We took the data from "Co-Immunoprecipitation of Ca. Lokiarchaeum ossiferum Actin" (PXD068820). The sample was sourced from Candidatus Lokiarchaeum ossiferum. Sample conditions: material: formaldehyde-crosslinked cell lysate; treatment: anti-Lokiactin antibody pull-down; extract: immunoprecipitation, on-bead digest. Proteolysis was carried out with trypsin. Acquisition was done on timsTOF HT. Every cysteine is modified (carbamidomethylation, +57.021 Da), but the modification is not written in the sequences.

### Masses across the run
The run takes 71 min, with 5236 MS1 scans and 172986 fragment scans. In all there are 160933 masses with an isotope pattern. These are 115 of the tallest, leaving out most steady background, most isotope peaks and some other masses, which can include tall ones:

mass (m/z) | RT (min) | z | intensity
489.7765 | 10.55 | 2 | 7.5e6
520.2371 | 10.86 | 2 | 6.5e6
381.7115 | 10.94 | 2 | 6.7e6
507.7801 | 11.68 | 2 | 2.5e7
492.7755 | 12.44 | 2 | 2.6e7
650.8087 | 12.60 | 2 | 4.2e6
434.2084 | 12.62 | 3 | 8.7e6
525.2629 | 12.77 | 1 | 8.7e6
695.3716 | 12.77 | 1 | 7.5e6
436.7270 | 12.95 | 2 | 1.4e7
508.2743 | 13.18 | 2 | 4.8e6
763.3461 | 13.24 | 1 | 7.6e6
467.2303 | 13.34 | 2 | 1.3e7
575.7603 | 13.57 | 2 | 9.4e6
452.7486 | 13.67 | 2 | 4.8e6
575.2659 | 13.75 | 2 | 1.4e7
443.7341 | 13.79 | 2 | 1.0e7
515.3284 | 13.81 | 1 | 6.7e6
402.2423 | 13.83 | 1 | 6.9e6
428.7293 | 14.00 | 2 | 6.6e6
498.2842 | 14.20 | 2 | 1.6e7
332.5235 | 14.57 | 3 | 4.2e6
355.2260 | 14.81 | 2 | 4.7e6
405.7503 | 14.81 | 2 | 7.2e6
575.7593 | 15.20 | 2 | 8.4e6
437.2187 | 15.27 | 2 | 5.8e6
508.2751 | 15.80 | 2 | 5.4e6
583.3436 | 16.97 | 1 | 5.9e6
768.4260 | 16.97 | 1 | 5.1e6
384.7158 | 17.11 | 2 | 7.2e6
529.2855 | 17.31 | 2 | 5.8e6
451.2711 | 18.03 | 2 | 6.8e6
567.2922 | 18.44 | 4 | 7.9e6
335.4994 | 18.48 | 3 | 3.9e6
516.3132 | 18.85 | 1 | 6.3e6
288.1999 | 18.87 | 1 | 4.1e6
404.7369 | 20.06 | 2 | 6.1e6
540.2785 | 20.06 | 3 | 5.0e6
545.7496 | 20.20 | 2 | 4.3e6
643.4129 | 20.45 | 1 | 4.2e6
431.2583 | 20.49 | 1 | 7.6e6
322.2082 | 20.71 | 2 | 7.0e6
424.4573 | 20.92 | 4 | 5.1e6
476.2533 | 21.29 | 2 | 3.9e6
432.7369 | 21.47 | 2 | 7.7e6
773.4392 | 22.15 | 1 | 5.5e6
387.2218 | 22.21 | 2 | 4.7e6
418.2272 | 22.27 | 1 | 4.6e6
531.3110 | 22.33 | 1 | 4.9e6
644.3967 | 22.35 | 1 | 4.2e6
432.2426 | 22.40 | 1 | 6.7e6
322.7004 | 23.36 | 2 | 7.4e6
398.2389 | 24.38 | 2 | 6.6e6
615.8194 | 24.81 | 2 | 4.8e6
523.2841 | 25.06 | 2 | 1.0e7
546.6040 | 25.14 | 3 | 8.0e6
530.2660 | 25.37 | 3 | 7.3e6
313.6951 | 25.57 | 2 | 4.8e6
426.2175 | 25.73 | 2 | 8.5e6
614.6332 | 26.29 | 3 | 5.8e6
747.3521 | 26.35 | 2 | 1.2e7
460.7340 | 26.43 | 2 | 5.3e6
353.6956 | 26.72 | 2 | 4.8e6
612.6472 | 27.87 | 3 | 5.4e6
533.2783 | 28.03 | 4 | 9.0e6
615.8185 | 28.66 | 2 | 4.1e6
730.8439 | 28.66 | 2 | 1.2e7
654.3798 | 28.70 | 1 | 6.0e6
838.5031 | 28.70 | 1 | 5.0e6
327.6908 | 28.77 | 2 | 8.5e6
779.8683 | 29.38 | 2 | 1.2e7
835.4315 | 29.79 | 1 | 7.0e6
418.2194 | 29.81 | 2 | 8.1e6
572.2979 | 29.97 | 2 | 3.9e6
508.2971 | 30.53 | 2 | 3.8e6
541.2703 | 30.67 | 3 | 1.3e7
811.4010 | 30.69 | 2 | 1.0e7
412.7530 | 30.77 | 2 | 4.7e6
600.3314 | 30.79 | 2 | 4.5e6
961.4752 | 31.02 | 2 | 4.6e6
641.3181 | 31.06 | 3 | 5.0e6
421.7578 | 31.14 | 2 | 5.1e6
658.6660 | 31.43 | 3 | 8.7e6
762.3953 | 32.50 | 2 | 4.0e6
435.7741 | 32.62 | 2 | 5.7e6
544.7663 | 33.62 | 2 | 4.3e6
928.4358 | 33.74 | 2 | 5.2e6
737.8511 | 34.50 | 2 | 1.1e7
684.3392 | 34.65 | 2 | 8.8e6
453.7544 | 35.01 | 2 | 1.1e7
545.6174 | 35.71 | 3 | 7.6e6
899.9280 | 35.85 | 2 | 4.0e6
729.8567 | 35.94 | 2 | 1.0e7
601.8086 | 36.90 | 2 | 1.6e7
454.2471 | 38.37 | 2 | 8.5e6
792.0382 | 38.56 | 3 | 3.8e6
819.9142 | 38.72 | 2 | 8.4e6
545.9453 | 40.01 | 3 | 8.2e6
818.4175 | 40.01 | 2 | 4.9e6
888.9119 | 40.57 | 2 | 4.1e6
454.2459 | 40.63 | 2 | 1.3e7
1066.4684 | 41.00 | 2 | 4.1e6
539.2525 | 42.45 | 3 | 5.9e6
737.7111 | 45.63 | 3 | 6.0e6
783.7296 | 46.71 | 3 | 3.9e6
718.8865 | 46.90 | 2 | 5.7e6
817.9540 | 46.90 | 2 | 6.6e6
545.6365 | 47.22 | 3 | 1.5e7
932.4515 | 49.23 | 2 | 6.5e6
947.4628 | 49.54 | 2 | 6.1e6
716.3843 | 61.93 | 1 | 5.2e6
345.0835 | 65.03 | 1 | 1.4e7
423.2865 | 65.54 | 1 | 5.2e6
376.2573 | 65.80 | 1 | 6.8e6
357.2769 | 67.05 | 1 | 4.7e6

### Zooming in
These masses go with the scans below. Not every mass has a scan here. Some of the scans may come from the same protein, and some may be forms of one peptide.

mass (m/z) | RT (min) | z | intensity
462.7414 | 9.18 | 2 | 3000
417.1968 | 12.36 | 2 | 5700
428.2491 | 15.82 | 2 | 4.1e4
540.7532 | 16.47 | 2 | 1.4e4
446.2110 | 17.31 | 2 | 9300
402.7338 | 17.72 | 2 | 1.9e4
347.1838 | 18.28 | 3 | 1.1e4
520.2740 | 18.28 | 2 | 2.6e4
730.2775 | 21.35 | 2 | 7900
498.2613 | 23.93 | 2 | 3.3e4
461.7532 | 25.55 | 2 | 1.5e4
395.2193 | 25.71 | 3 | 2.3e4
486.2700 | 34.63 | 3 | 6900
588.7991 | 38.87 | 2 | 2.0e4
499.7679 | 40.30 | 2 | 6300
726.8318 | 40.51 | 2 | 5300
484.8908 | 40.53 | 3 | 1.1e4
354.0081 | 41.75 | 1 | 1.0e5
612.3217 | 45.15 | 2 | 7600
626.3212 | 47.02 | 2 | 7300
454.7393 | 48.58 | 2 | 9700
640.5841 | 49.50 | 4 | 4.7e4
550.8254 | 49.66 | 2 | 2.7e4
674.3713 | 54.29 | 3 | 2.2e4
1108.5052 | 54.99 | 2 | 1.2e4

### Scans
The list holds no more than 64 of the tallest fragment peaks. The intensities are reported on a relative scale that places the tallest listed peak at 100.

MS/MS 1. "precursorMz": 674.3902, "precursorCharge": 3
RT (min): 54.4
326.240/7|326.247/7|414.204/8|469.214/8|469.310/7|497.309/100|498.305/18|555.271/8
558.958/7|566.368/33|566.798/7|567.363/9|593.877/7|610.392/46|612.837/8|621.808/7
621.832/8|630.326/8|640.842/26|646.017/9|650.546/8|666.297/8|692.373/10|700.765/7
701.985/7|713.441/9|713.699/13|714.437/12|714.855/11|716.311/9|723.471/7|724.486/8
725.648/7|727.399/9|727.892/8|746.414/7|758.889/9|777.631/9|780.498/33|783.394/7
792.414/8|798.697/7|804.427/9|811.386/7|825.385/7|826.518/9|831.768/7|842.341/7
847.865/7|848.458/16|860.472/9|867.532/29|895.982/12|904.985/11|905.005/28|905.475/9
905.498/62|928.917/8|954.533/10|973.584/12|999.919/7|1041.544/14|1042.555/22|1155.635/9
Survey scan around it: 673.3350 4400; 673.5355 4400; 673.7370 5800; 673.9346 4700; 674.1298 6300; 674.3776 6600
Peptide call: IVILEKDDDLSGILPPVGK - 99%
From: Pyruvate synthase subunit PorA (NEF87_002874, A0ABY6HVV1)
Annotated peaks: y5 = 497.309, y6 = 610.392, y8 = 780.498, y9 = 867.532, y17²⁺ = 905.005, b12-H2O²⁺ = 640.842, y16²⁺ = 848.458, b9 = 1041.544, y18²⁺ = 954.533, y14²⁺ = 727.399, b3 = 326.247, y7 = 723.471

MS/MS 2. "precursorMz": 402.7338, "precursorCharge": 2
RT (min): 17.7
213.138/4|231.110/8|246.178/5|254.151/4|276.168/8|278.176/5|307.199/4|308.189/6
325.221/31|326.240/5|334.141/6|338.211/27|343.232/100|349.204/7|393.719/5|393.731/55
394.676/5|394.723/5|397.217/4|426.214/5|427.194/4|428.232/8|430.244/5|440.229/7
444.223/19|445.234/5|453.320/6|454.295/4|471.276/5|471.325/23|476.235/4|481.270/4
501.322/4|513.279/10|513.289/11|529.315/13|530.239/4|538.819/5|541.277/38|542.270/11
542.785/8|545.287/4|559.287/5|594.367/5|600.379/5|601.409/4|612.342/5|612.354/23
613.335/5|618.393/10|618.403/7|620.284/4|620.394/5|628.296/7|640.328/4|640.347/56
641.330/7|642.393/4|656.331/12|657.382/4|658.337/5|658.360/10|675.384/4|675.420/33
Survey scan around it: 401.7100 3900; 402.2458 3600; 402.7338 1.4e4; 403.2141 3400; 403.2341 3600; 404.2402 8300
Peptide call: EGFKPVK - 99%
From: Branched-chain-amino-acid transaminase (NEF87_001447, A0ABY6HQJ4)
Annotated peaks: y3 = 343.232, b6-H2O = 640.347, precursor-H2O²⁺ = 393.731, b5-H2O = 541.277, y6 = 675.420, y3-H2O = 325.221, y6²⁺ = 338.211, y4 = 471.325, b4-H2O = 444.223, b5-NH3 = 542.270, y5 = 618.393, b6 = 658.360, int. FK = 276.168, b6-NH3 = 641.330, b3 = 334.141, y2 = 246.178, b5 = 559.287, int. GFKP = 430.244, y4-NH3 = 454.295

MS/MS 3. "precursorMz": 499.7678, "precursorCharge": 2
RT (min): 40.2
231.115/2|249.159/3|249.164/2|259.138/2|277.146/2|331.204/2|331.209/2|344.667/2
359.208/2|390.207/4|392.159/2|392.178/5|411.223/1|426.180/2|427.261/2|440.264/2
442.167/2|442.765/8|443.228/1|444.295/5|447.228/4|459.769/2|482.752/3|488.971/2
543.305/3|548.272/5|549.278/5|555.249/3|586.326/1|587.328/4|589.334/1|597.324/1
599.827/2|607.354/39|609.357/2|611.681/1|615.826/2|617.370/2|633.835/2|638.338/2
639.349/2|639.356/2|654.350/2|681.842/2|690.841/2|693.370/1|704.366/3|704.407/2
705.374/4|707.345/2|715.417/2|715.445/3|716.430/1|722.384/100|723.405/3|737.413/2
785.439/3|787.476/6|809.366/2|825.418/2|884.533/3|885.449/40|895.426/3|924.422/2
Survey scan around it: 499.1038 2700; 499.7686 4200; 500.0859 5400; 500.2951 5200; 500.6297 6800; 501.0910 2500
Peptide call: LYDYLGVR - 99%
From: Pyruvate synthase subunit PorA (NEF87_002874, A0ABY6HVV1)
Annotated peaks: y6 = 722.384, y7 = 885.449, y5 = 607.354, y4 = 444.295, b3 = 392.178, y6-H2O = 704.366, a2 = 249.159, b4 = 555.249, y3 = 331.209, b6-H2O = 707.345, y7²⁺ = 443.228

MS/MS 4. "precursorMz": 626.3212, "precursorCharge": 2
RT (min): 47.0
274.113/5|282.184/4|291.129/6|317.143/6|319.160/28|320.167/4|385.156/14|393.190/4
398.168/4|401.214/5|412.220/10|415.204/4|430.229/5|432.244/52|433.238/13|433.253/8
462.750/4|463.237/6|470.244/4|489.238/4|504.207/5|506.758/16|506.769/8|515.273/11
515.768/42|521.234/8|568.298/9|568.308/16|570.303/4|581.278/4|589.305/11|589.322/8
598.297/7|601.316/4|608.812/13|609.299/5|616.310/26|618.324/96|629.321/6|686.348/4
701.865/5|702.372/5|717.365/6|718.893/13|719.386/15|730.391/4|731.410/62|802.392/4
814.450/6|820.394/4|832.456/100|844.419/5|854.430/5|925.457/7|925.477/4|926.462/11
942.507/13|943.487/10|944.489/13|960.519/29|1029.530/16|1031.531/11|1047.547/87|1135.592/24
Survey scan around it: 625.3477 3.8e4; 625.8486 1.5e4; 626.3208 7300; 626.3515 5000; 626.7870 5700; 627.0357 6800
Peptide call: GFSQTLWLDGK - 99%
From: Branched-chain-amino-acid transaminase (NEF87_001447, A0ABY6HQJ4)
Annotated peaks: y7 = 832.456, y5 = 618.324, y9 = 1047.547, y6 = 731.410, y4 = 432.244, y9-NH3²⁺ = 515.768, y8 = 960.519, y3 = 319.160, b6-H2O = 616.310, y9-H2O = 1029.530, y8-H2O = 942.507, y10-NH3²⁺ = 589.305, y9-H2O²⁺ = 515.273, y8-NH3 = 943.487, b5 = 521.234, int. SQT = 317.143, y7-H2O = 814.450, int. SQTL = 430.229, b5-NH3 = 504.207, b7-H2O = 802.392, b7 = 820.394

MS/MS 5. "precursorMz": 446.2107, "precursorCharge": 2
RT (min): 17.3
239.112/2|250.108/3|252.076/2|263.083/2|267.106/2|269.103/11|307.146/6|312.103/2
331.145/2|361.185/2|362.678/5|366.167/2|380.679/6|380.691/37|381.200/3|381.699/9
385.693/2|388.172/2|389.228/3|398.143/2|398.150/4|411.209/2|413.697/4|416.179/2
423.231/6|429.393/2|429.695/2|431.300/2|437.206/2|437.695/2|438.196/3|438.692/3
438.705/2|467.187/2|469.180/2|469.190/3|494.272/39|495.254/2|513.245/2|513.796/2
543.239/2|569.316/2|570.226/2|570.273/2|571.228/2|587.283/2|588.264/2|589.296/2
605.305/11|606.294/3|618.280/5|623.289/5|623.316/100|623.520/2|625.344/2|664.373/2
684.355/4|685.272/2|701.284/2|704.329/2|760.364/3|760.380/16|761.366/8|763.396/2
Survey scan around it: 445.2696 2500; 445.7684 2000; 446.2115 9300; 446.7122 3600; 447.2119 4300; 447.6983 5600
Peptide call: MHETAFR - 30%; or HMETAFR - 15%
These differ by one swap of neighbours.
Annotated peaks under the best match: y5 = 623.316, y4 = 494.272, y6²⁺ = 380.691, y6 = 760.380, y5-H2O = 605.305, b2 = 269.103, b3 = 398.150, y5-NH3 = 606.294, precursor-H2O²⁺ = 437.206, int. HE = 267.106, precursor-NH3²⁺ = 437.695, int. HE-CO = 239.112

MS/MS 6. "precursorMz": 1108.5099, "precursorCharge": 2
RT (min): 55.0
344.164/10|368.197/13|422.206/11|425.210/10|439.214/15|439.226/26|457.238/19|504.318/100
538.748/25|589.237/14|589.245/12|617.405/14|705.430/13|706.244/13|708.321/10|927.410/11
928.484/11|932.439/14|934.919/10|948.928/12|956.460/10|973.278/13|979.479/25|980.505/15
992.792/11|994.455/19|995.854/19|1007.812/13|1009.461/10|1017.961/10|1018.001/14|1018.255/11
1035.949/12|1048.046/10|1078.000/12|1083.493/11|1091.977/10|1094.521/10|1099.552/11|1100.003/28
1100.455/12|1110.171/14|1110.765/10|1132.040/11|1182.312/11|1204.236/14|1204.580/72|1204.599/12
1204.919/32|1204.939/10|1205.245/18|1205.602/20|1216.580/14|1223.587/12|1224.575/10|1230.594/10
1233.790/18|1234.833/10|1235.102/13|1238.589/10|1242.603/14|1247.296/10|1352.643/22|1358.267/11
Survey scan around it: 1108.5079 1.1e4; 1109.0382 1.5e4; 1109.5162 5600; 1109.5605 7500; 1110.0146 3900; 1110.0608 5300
Peptide call: TQETEFQQNMDCSLPFLK - 90%
From: Transcription regulator TrmB N-terminal domain-containing protein (NEF87_003778, A0ABY6HVX3)
Annotated peaks: y4 = 504.318, precursor-NH3²⁺ = 1100.003, y8 = 979.479, y11 = 1352.643, y5 = 617.405, b5 = 589.245, y10 = 1224.575

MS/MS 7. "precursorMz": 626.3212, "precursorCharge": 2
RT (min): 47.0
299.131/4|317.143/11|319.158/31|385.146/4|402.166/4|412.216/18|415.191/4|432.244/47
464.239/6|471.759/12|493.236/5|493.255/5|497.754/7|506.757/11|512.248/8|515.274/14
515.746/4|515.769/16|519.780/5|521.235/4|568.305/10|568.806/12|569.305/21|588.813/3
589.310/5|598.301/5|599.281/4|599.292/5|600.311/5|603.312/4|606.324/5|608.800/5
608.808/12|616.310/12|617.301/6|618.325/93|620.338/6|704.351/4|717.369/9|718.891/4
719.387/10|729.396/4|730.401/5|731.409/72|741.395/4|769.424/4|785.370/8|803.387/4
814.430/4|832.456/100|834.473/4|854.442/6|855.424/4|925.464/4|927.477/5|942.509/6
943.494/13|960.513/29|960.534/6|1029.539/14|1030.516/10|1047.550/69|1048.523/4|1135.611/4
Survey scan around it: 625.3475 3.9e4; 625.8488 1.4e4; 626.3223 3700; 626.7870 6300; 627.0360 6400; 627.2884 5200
The same precursor as scan 4 and at about the same time. Recurring here: scan 4's b5, y3, y4, y5, y6, y7, y8 and y9.
Peptide call: GFSQTLWLDGK - 99%
From: Branched-chain-amino-acid transaminase (NEF87_001447, A0ABY6HQJ4)
Annotated peaks: y7 = 832.456, y5 = 618.325, y6 = 731.409, y9 = 1047.550, y4 = 432.244, y3 = 319.158, y8 = 960.513, y9-NH3²⁺ = 515.769, y9-H2O²⁺ = 515.274, y9-H2O = 1029.539, y8-NH3 = 943.494, b6-H2O = 616.310, y8-H2O²⁺ = 471.759, int. SQT = 317.143, y8-H2O = 942.509, b6-NH3 = 617.301, y5-H2O = 600.311, y10-H2O²⁺+i = 589.310, b5 = 521.235, y10-H2O²⁺ = 588.813

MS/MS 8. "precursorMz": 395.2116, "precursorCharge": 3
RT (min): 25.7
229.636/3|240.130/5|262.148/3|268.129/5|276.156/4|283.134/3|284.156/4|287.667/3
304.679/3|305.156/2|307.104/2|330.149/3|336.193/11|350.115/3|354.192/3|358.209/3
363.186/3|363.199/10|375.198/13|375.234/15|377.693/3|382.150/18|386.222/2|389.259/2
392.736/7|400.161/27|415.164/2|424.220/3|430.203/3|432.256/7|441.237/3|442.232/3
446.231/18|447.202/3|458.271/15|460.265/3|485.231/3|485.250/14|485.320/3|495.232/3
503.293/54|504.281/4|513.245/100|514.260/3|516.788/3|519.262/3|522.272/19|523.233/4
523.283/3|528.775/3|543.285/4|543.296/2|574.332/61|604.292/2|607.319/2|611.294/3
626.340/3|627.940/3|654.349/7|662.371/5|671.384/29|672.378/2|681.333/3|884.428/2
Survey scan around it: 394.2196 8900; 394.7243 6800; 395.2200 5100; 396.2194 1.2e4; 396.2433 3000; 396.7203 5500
Peptide call: HFDLPAAERK - 99%
From: Branched-chain-amino-acid transaminase (NEF87_001447, A0ABY6HQJ4)
Annotated peaks: b4 = 513.245, y5 = 574.332, y4 = 503.293, y6 = 671.384, b3 = 400.161, b3-H2O = 382.150, a4 = 485.250, y6²⁺ = 336.193, y6-NH3 = 654.349, y7²⁺ = 392.736, y3 = 432.256, y5²⁺ = 287.667, b9²⁺ = 519.262, b6 = 681.333, b4-H2O = 495.232

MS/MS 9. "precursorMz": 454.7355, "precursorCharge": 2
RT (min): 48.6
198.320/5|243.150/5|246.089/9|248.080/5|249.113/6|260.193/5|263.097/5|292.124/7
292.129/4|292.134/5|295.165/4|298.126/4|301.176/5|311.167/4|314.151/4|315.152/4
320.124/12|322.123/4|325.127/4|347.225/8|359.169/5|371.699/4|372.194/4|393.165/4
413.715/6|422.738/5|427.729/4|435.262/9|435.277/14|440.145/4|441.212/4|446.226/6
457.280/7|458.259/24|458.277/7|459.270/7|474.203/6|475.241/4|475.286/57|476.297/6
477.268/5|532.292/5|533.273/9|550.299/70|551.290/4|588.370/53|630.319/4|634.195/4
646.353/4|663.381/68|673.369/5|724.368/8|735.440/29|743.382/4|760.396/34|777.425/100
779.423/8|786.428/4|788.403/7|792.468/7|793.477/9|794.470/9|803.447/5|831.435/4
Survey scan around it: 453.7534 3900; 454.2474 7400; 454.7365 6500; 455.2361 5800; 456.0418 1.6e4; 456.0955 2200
Peptide call: MNLDFLR - 95%
From: Transcription regulator TrmB N-terminal domain-containing protein (NEF87_003778, A0ABY6HVX3)
Annotated peaks: y6 = 777.425, y4 = 550.299, y5 = 663.381, y6-NH3 = 760.396, y3 = 435.277, b2 = 246.089, y4-NH3 = 533.273, precursor-NH3²⁺ = 446.226, b4 = 474.203, b3 = 359.169, y4-H2O = 532.292, y5-NH3 = 646.353

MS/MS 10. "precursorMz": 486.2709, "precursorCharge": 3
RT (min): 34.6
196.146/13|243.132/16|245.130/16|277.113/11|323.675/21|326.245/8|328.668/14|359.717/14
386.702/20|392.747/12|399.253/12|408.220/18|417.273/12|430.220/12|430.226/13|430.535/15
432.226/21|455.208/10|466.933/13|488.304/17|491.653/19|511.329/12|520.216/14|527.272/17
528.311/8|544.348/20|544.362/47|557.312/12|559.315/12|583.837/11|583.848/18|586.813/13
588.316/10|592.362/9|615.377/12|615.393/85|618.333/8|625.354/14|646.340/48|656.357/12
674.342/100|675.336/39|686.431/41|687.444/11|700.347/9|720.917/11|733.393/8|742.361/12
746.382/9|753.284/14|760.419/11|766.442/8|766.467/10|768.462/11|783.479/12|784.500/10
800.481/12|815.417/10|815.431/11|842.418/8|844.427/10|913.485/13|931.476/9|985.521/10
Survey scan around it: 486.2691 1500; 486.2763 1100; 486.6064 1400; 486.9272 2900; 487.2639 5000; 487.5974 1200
Peptide call: SWRPFPAAQLRK - 90%
From: Pyruvate synthase subunit PorA (NEF87_002874, A0ABY6HVV1)
Annotated peaks: b5 = 674.342, y5 = 615.393, y4 = 544.362, y6 = 686.431, y10-NH3²⁺ = 583.848, b4 = 527.272, b5-H2O²⁺ = 328.668, b8 = 913.485, b3 = 430.220, y7 = 783.479, y7-NH3 = 766.467, y10²⁺ = 592.362, b7 = 842.418

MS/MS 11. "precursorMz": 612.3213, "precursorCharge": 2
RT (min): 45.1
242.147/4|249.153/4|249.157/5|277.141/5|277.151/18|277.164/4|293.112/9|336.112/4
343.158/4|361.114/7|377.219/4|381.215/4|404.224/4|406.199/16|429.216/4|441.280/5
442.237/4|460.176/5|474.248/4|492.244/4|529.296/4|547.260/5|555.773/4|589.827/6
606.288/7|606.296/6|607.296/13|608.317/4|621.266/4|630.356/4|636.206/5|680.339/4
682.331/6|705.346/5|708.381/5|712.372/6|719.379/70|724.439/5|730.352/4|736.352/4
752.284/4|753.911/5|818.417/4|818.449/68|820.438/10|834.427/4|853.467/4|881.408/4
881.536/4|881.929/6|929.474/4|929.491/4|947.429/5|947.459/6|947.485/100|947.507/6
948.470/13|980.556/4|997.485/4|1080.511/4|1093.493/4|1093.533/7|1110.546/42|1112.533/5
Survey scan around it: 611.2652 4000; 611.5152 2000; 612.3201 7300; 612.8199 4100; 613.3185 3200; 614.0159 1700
Peptide call: IYEVLNDMVK - 99%
From: Transcription regulator TrmB N-terminal domain-containing protein (NEF87_003778, A0ABY6HVX3)
Annotated peaks: y8 = 947.485, y6 = 719.379, y7 = 818.449, y9 = 1110.546, b2 = 277.151, b3 = 406.199, int. YE = 293.112, y5 = 606.288, int. NDM = 361.114, y9-NH3 = 1093.533, a2 = 249.157, y9-NH3²⁺ = 547.260, y8²⁺ = 474.248, y9²⁺ = 555.773, y8-H2O = 929.474, int. LND = 343.158, y4 = 492.244, y3 = 377.219

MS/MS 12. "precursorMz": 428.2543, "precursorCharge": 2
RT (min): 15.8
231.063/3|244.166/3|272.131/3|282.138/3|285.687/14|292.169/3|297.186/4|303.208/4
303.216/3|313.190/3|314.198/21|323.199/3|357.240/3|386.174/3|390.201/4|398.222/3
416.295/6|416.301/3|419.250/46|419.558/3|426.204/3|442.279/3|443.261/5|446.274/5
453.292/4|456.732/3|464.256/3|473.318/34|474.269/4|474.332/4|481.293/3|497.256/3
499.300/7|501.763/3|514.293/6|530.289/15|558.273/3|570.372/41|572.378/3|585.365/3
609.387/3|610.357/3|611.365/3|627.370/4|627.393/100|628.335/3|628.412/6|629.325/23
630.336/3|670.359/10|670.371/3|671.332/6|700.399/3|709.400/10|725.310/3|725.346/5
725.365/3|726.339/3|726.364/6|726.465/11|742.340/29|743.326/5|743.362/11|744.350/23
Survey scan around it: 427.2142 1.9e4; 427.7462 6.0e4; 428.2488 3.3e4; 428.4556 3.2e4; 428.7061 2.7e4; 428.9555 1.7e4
Peptide call: EVGPGIRK - 98%
From: Small ribosomal subunit protein uS5 (rps5, A0ABY6HUR8)
Annotated peaks: y6 = 627.393, precursor-H2O²⁺ = 419.250, y5 = 570.372, y4 = 473.318, y6²⁺ = 314.198, y5²⁺ = 285.687, y7 = 726.465, b7 = 709.400, y6-NH3 = 610.357, y2 = 303.216, y3 = 416.301

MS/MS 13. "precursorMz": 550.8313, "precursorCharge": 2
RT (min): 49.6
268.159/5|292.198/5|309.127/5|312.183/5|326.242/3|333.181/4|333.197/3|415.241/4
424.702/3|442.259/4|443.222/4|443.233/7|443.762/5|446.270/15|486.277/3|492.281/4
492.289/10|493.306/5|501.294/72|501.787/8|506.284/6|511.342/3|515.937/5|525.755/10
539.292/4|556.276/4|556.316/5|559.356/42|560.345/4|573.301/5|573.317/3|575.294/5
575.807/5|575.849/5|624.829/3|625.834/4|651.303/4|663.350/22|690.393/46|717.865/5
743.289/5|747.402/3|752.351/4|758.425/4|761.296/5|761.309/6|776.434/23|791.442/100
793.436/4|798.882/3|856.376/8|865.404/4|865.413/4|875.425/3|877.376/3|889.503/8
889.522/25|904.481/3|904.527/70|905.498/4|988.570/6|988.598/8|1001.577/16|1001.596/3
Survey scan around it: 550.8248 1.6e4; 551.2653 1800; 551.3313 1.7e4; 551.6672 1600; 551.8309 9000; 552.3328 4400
Peptide call: VPLTMLISAR - 99%
From: Pyruvate synthase subunit PorA (NEF87_002874, A0ABY6HVV1)
Annotated peaks: y7 = 791.442, y9²⁺ = 501.294, y8 = 904.527, y6 = 690.393, y5 = 559.356, y9 = 1001.577, y4 = 446.270, y9-H2O²⁺ = 492.289, int. PLTM = 443.233, b3-H2O = 292.198, int. PLTML = 556.316, y8-H2O²⁺ = 443.762

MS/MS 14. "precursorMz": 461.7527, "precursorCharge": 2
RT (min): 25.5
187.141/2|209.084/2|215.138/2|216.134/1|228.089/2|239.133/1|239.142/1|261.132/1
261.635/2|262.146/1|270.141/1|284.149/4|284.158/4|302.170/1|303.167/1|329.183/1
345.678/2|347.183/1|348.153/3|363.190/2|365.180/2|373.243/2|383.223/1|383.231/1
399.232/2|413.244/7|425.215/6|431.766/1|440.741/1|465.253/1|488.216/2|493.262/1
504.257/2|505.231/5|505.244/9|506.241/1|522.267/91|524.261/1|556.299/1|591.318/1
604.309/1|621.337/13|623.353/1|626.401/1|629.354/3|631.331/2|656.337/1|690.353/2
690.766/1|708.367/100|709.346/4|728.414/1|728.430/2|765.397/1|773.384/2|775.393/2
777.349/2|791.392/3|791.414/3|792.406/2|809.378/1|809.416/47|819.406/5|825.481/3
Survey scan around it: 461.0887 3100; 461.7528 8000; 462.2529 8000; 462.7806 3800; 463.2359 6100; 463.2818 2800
Peptide call: LTSVPYSR - 99%
From: Transcription regulator TrmB N-terminal domain-containing protein (NEF87_003778, A0ABY6HVX3)
Annotated peaks: y6 = 708.367, y4 = 522.267, y7 = 809.416, y5 = 621.337, y4-NH3 = 505.244, y3 = 425.215, b3-H2O = 284.158, y7-H2O = 791.414, int. PYS = 348.153, y4-H2O = 504.257, y6-H2O²⁺ = 345.678, y4²⁺ = 261.635, a2 = 187.141, y6-H2O = 690.353, b2 = 215.138, y5-NH3 = 604.309, b3 = 302.170, y2 = 262.146, b4-H2O = 383.231

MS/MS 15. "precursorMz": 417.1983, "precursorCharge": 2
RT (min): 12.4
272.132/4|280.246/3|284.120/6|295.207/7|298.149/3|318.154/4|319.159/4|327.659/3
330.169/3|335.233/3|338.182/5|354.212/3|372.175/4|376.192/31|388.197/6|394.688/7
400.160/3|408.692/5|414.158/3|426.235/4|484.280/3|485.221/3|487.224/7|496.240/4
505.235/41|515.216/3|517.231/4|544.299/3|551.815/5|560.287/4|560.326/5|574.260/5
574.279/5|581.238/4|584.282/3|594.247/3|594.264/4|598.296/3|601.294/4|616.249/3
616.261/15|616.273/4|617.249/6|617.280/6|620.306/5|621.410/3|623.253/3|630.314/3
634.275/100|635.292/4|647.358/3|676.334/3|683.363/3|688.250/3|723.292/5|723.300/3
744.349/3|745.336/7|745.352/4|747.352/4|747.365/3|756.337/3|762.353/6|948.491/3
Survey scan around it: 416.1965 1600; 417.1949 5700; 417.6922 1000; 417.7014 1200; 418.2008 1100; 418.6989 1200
Peptide call: unidentified

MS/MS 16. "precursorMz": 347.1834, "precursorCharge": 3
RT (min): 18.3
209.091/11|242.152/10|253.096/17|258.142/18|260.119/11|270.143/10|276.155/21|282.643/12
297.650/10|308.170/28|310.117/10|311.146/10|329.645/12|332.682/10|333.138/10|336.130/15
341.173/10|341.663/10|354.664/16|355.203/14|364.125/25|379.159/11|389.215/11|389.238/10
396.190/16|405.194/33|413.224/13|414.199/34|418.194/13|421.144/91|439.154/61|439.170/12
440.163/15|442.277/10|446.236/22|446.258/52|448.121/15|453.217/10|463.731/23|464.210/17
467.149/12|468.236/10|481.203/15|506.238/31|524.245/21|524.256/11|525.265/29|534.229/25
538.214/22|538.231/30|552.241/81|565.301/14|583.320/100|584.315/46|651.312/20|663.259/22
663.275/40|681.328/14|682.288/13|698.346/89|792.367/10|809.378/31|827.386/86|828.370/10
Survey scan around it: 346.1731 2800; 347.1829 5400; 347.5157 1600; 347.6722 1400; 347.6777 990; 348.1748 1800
Peptide call: LVEDHGIEK - 99%
From: Pyruvate synthase subunit PorA (NEF87_002874, A0ABY6HVV1)
Annotated peaks: y5 = 583.320, y6 = 698.346, y7 = 827.386, int. EDHG = 439.154, y4 = 446.258, y7²⁺ = 414.199, y7-H2O²⁺ = 405.194, y7-H2O = 809.378, int. HGI = 308.170, y8²⁺ = 463.731, y2 = 276.155, b6 = 651.312, y2-H2O = 258.142, int. VEDH = 481.203, y5-H2O = 565.301, y6-NH3 = 681.328, int. DHG = 310.117, b5²⁺ = 297.650, y3 = 389.238

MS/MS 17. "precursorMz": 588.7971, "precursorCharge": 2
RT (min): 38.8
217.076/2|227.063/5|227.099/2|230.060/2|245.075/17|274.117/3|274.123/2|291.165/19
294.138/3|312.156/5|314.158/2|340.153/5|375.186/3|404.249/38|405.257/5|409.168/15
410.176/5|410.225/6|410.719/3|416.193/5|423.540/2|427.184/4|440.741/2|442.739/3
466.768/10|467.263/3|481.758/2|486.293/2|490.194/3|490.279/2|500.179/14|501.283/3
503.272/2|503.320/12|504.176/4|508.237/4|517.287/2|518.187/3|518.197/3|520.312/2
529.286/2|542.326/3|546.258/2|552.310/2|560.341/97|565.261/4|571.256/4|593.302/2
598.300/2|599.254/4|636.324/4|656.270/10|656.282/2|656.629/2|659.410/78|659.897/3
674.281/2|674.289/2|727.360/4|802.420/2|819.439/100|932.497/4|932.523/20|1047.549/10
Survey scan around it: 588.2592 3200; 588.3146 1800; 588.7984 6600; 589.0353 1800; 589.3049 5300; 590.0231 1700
Peptide call: EDICVGVLSGK - 99%
From: SCP2 domain-containing protein (NEF87_003518, A0ABY6HUN1)
Annotated peaks: y8 = 819.439, y6 = 560.341, y7 = 659.410, y4 = 404.249, y9 = 932.523, y3 = 291.165, b2 = 245.075, b4-H2O = 500.179, y5 = 503.320, y9²⁺ = 466.768, y10 = 1047.549, b6-H2O = 656.270, y8²⁺ = 410.225, b3-H2O = 340.153, int. CVGV = 416.193, b2-H2O = 227.063, b5-H2O = 599.254, b4 = 518.187, y6-H2O = 542.326, a4 = 490.194, b6 = 674.281, y8-NH3 = 802.420, y5-NH3 = 486.293, int. IC = 274.123

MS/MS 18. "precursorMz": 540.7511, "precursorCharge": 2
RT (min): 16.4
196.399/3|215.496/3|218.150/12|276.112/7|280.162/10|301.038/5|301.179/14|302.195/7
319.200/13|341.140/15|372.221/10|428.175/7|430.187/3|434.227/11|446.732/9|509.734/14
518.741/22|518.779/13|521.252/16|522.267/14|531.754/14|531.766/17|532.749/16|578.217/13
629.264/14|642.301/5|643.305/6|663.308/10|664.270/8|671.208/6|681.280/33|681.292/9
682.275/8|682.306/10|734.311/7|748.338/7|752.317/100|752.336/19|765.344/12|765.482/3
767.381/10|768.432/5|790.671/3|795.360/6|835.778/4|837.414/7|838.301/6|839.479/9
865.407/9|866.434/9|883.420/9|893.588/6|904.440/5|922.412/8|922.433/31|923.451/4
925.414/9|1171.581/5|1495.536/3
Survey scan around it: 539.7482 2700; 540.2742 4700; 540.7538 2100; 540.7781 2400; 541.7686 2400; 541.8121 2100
Peptide call: GTGLACSDTAK - 99%
From: Small ribosomal subunit protein uS5 (rps5, A0ABY6HUR8)
Annotated peaks: y7 = 752.317, y9 = 922.433, y5 = 521.252, b7-H2O = 629.264, precursor-H2O²⁺ = 531.754, y3 = 319.200, y2 = 218.150, y4 = 434.227, y6 = 681.292, y8 = 865.407, y6-NH3 = 664.270, y7-H2O = 734.311

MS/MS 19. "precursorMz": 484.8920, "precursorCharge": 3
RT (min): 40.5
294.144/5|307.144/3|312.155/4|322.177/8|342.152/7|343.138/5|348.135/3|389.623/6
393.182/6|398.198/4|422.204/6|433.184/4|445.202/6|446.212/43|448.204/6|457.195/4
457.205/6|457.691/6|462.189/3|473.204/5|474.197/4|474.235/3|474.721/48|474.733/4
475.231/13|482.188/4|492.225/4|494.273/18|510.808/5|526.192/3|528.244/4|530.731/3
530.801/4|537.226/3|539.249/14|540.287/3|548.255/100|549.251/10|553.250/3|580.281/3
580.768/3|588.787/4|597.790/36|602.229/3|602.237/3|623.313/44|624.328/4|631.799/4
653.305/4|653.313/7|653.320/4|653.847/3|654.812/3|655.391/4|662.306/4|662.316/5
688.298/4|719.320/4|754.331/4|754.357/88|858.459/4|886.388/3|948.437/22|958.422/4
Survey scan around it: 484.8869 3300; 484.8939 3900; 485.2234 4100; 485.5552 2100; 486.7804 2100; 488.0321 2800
Peptide call: EEVFGHMETAFR - 99%
From: Pyruvate synthase subunit PorA (NEF87_002874, A0ABY6HVV1)
Annotated peaks: y9²⁺ = 548.255, y6 = 754.357, y8²⁺ = 474.721, y5 = 623.313, y7²⁺ = 446.212, y10²⁺ = 597.790, y8 = 948.437, y4 = 494.273, y9-H2O²⁺ = 539.249, y11²⁺ = 662.306, y11-H2O²⁺ = 653.305, y10-H2O²⁺ = 588.787, b9²⁺ = 530.731

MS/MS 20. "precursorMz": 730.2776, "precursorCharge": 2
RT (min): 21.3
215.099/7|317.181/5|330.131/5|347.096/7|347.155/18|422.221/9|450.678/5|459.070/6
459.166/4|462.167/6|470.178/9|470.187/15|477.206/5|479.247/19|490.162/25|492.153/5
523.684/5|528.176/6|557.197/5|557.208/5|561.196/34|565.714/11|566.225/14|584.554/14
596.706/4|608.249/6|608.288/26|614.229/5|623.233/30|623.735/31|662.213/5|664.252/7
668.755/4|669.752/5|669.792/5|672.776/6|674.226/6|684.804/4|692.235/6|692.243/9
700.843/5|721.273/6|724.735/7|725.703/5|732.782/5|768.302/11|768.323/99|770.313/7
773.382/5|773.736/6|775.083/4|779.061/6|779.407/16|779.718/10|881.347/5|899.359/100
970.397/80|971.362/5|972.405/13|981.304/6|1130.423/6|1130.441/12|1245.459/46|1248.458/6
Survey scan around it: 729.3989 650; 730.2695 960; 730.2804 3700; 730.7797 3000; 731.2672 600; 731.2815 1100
Peptide call: DVDCAMCEGSSTK - 99%
From: Uncharacterized protein (NEF87_000177, A0ABY6HK39)
Annotated peaks: y8 = 899.359, y7 = 768.323, y9 = 970.397, y11 = 1245.459, b5 = 561.196, y11²⁺+i = 623.735, y11²⁺ = 623.233, y6 = 608.288, b4 = 490.162, y5 = 479.247, y10²⁺ = 565.714, y4 = 422.221, y12-NH3²⁺ = 664.252, b2 = 215.099, b8 = 981.304, precursor-H2O²⁺ = 721.273, y10 = 1130.423, a4 = 462.167, b6 = 692.235, b6-H2O = 674.226, y12²⁺ = 672.776, b3 = 330.131, y3-H2O = 317.181, y8-H2O = 881.347, y11-H2O²⁺ = 614.229, y10-NH3²⁺ = 557.208

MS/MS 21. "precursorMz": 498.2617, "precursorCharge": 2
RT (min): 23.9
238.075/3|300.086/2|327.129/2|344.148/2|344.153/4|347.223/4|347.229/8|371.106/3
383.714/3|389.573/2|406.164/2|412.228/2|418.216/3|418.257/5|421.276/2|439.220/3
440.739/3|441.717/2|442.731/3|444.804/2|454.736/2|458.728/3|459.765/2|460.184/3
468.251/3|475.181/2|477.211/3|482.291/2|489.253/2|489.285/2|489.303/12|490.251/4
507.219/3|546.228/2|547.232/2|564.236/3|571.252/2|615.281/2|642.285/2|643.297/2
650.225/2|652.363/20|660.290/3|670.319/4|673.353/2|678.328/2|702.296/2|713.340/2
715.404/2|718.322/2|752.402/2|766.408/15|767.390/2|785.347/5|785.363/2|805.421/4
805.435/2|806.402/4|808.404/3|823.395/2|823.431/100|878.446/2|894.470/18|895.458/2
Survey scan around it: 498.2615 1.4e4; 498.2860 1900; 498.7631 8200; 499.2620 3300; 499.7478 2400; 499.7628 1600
Peptide call: TAGNYAASLK - 99%
From: Branched-chain-amino-acid transaminase (NEF87_001447, A0ABY6HQJ4)
Annotated peaks: y8 = 823.431, y6 = 652.363, y9 = 894.470, y7 = 766.408, y5 = 489.303, y3 = 347.229, y8-NH3 = 806.402, b4 = 344.153, y8-H2O = 805.421, y7²⁺ = 383.714, y9-NH3²⁺ = 439.220, b5 = 507.219, precursor-H2O²⁺ = 489.253, b8-H2O = 718.322, b4-NH3 = 327.129

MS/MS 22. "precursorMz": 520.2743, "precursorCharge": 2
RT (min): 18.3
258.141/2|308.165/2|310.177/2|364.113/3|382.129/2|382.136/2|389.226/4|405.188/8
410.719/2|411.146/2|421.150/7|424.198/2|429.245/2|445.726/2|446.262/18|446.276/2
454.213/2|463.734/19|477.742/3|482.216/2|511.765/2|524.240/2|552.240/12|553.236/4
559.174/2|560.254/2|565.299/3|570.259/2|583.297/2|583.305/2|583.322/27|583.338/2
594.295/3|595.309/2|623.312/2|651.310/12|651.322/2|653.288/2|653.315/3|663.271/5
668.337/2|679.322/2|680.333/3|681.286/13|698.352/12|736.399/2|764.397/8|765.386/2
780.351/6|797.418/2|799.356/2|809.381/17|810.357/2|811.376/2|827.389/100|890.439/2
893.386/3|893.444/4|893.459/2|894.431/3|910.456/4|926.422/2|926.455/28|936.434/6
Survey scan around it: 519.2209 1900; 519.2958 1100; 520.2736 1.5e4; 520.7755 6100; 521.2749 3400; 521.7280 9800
The same neutral mass as scan 16, at another charge and at about the same time. Recurring here: that scan's b6, y4, y5, y6, y7 and y8²⁺.
Peptide call: LVEDHGIEK - 99%
From: Pyruvate synthase subunit PorA (NEF87_002874, A0ABY6HVV1)
Annotated peaks: y7 = 827.389, y8 = 926.455, y5 = 583.322, y8²⁺ = 463.734, y4 = 446.262, y7-H2O = 809.381, y6 = 698.352, b6 = 651.310, b7 = 764.397, y7-H2O²⁺ = 405.188, b8 = 893.444, y6-H2O = 680.333, y5-H2O = 565.299, b5 = 594.295, a7 = 736.399, y2-H2O = 258.141, int. EDH = 382.136, a6 = 623.312, precursor-NH3²⁺ = 511.765, y7-NH3 = 810.357

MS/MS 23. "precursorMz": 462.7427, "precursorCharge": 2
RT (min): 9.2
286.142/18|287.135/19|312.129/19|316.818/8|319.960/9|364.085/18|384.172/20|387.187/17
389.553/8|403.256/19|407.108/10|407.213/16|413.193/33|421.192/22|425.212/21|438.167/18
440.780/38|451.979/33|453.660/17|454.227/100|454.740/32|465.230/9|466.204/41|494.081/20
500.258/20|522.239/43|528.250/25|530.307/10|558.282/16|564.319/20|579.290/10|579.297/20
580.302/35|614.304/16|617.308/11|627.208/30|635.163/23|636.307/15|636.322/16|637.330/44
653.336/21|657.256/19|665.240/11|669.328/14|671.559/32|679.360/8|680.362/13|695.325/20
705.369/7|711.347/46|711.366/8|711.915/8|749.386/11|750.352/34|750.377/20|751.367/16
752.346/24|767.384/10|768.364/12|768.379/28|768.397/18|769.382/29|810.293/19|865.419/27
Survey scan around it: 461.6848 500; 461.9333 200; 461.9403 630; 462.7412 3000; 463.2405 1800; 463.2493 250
Peptide call: RGPGGPGGNR - 99%
From: Small ribosomal subunit protein uS5 (rps5, A0ABY6HUR8)
Annotated peaks: precursor-NH3²⁺ = 454.227, y8 = 711.347, b9 = 750.352, y9 = 768.379, b7 = 579.297, y5 = 500.258, b8 = 636.322, b5-H2O = 407.213, y7 = 614.304

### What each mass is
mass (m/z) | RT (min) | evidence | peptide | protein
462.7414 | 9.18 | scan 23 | RGPGGPGGNR | rps5
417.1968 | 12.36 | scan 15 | unknown | -
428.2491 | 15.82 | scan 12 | EVGPGIRK | rps5
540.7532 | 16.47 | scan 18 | GTGLACSDTAK | rps5
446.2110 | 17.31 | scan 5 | MHETAFR (only a guess) | -
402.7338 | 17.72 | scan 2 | EGFKPVK | Branched-chain-amino-acid transaminase (A0ABY6HQJ4)
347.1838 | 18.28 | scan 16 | LVEDHGIEK | Pyruvate synthase subunit PorA (A0ABY6HVV1)
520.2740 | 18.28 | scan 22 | LVEDHGIEK | Pyruvate synthase subunit PorA (A0ABY6HVV1)
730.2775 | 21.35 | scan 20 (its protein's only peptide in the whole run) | DVDCAMCEGSSTK | Uncharacterized protein (A0ABY6HK39) (rests on one peptide)
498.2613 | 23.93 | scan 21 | TAGNYAASLK | Branched-chain-amino-acid transaminase (A0ABY6HQJ4)
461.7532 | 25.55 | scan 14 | LTSVPYSR | Transcription regulator TrmB N-terminal domain-containing protein (A0ABY6HVX3)
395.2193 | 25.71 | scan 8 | HFDLPAAERK | Branched-chain-amino-acid transaminase (A0ABY6HQJ4)
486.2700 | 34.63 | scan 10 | SWRPFPAAQLRK | Pyruvate synthase subunit PorA (A0ABY6HVV1)
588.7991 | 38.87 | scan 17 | EDICVGVLSGK | SCP2 domain-containing protein (A0ABY6HUN1)
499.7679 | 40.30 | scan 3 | LYDYLGVR | Pyruvate synthase subunit PorA (A0ABY6HVV1)
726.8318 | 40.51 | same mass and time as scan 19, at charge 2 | EEVFGHMETAFR | Pyruvate synthase subunit PorA (A0ABY6HVV1)
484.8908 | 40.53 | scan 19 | EEVFGHMETAFR | Pyruvate synthase subunit PorA (A0ABY6HVV1)
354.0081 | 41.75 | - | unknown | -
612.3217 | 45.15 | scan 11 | IYEVLNDMVK | Transcription regulator TrmB N-terminal domain-containing protein (A0ABY6HVX3)
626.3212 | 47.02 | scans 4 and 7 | GFSQTLWLDGK | Branched-chain-amino-acid transaminase (A0ABY6HQJ4)
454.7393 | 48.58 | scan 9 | MNLDFLR | Transcription regulator TrmB N-terminal domain-containing protein (A0ABY6HVX3)
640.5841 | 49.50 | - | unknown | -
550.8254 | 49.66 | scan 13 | VPLTMLISAR | Pyruvate synthase subunit PorA (A0ABY6HVV1)
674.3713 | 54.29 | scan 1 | IVILEKDDDLSGILPPVGK | Pyruvate synthase subunit PorA (A0ABY6HVV1)
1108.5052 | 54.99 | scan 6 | TQETEFQQNMDCSLPFLK | Transcription regulator TrmB N-terminal domain-containing protein (A0ABY6HVX3)

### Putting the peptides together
- Scans 1, 3, 10, 13, 16, 19 and 22: 6 peptides of Pyruvate synthase subunit PorA (NEF87_002874, A0ABY6HVV1). These scans cover residues 114-123, 239-250, 303-342 and 389-396 of its 407 residues.
- Scans 2, 4, 7, 8 and 21: 4 peptides of Branched-chain-amino-acid transaminase (NEF87_001447, A0ABY6HQJ4). These scans cover residues 170-176, 196-205, 214-224 and 269-278 of its 356 residues.
- Scans 6, 9, 11 and 14: 4 peptides of Transcription regulator TrmB N-terminal domain-containing protein (NEF87_003778, A0ABY6HVX3). These scans cover residues 47-64, 93-110 and 164-170 of its 262 residues.
- Scans 12, 18 and 23: 3 peptides of Small ribosomal subunit protein uS5 (rps5, A0ABY6HUR8). These scans cover residues 21-30, 135-142 and 192-202 of its 249 residues.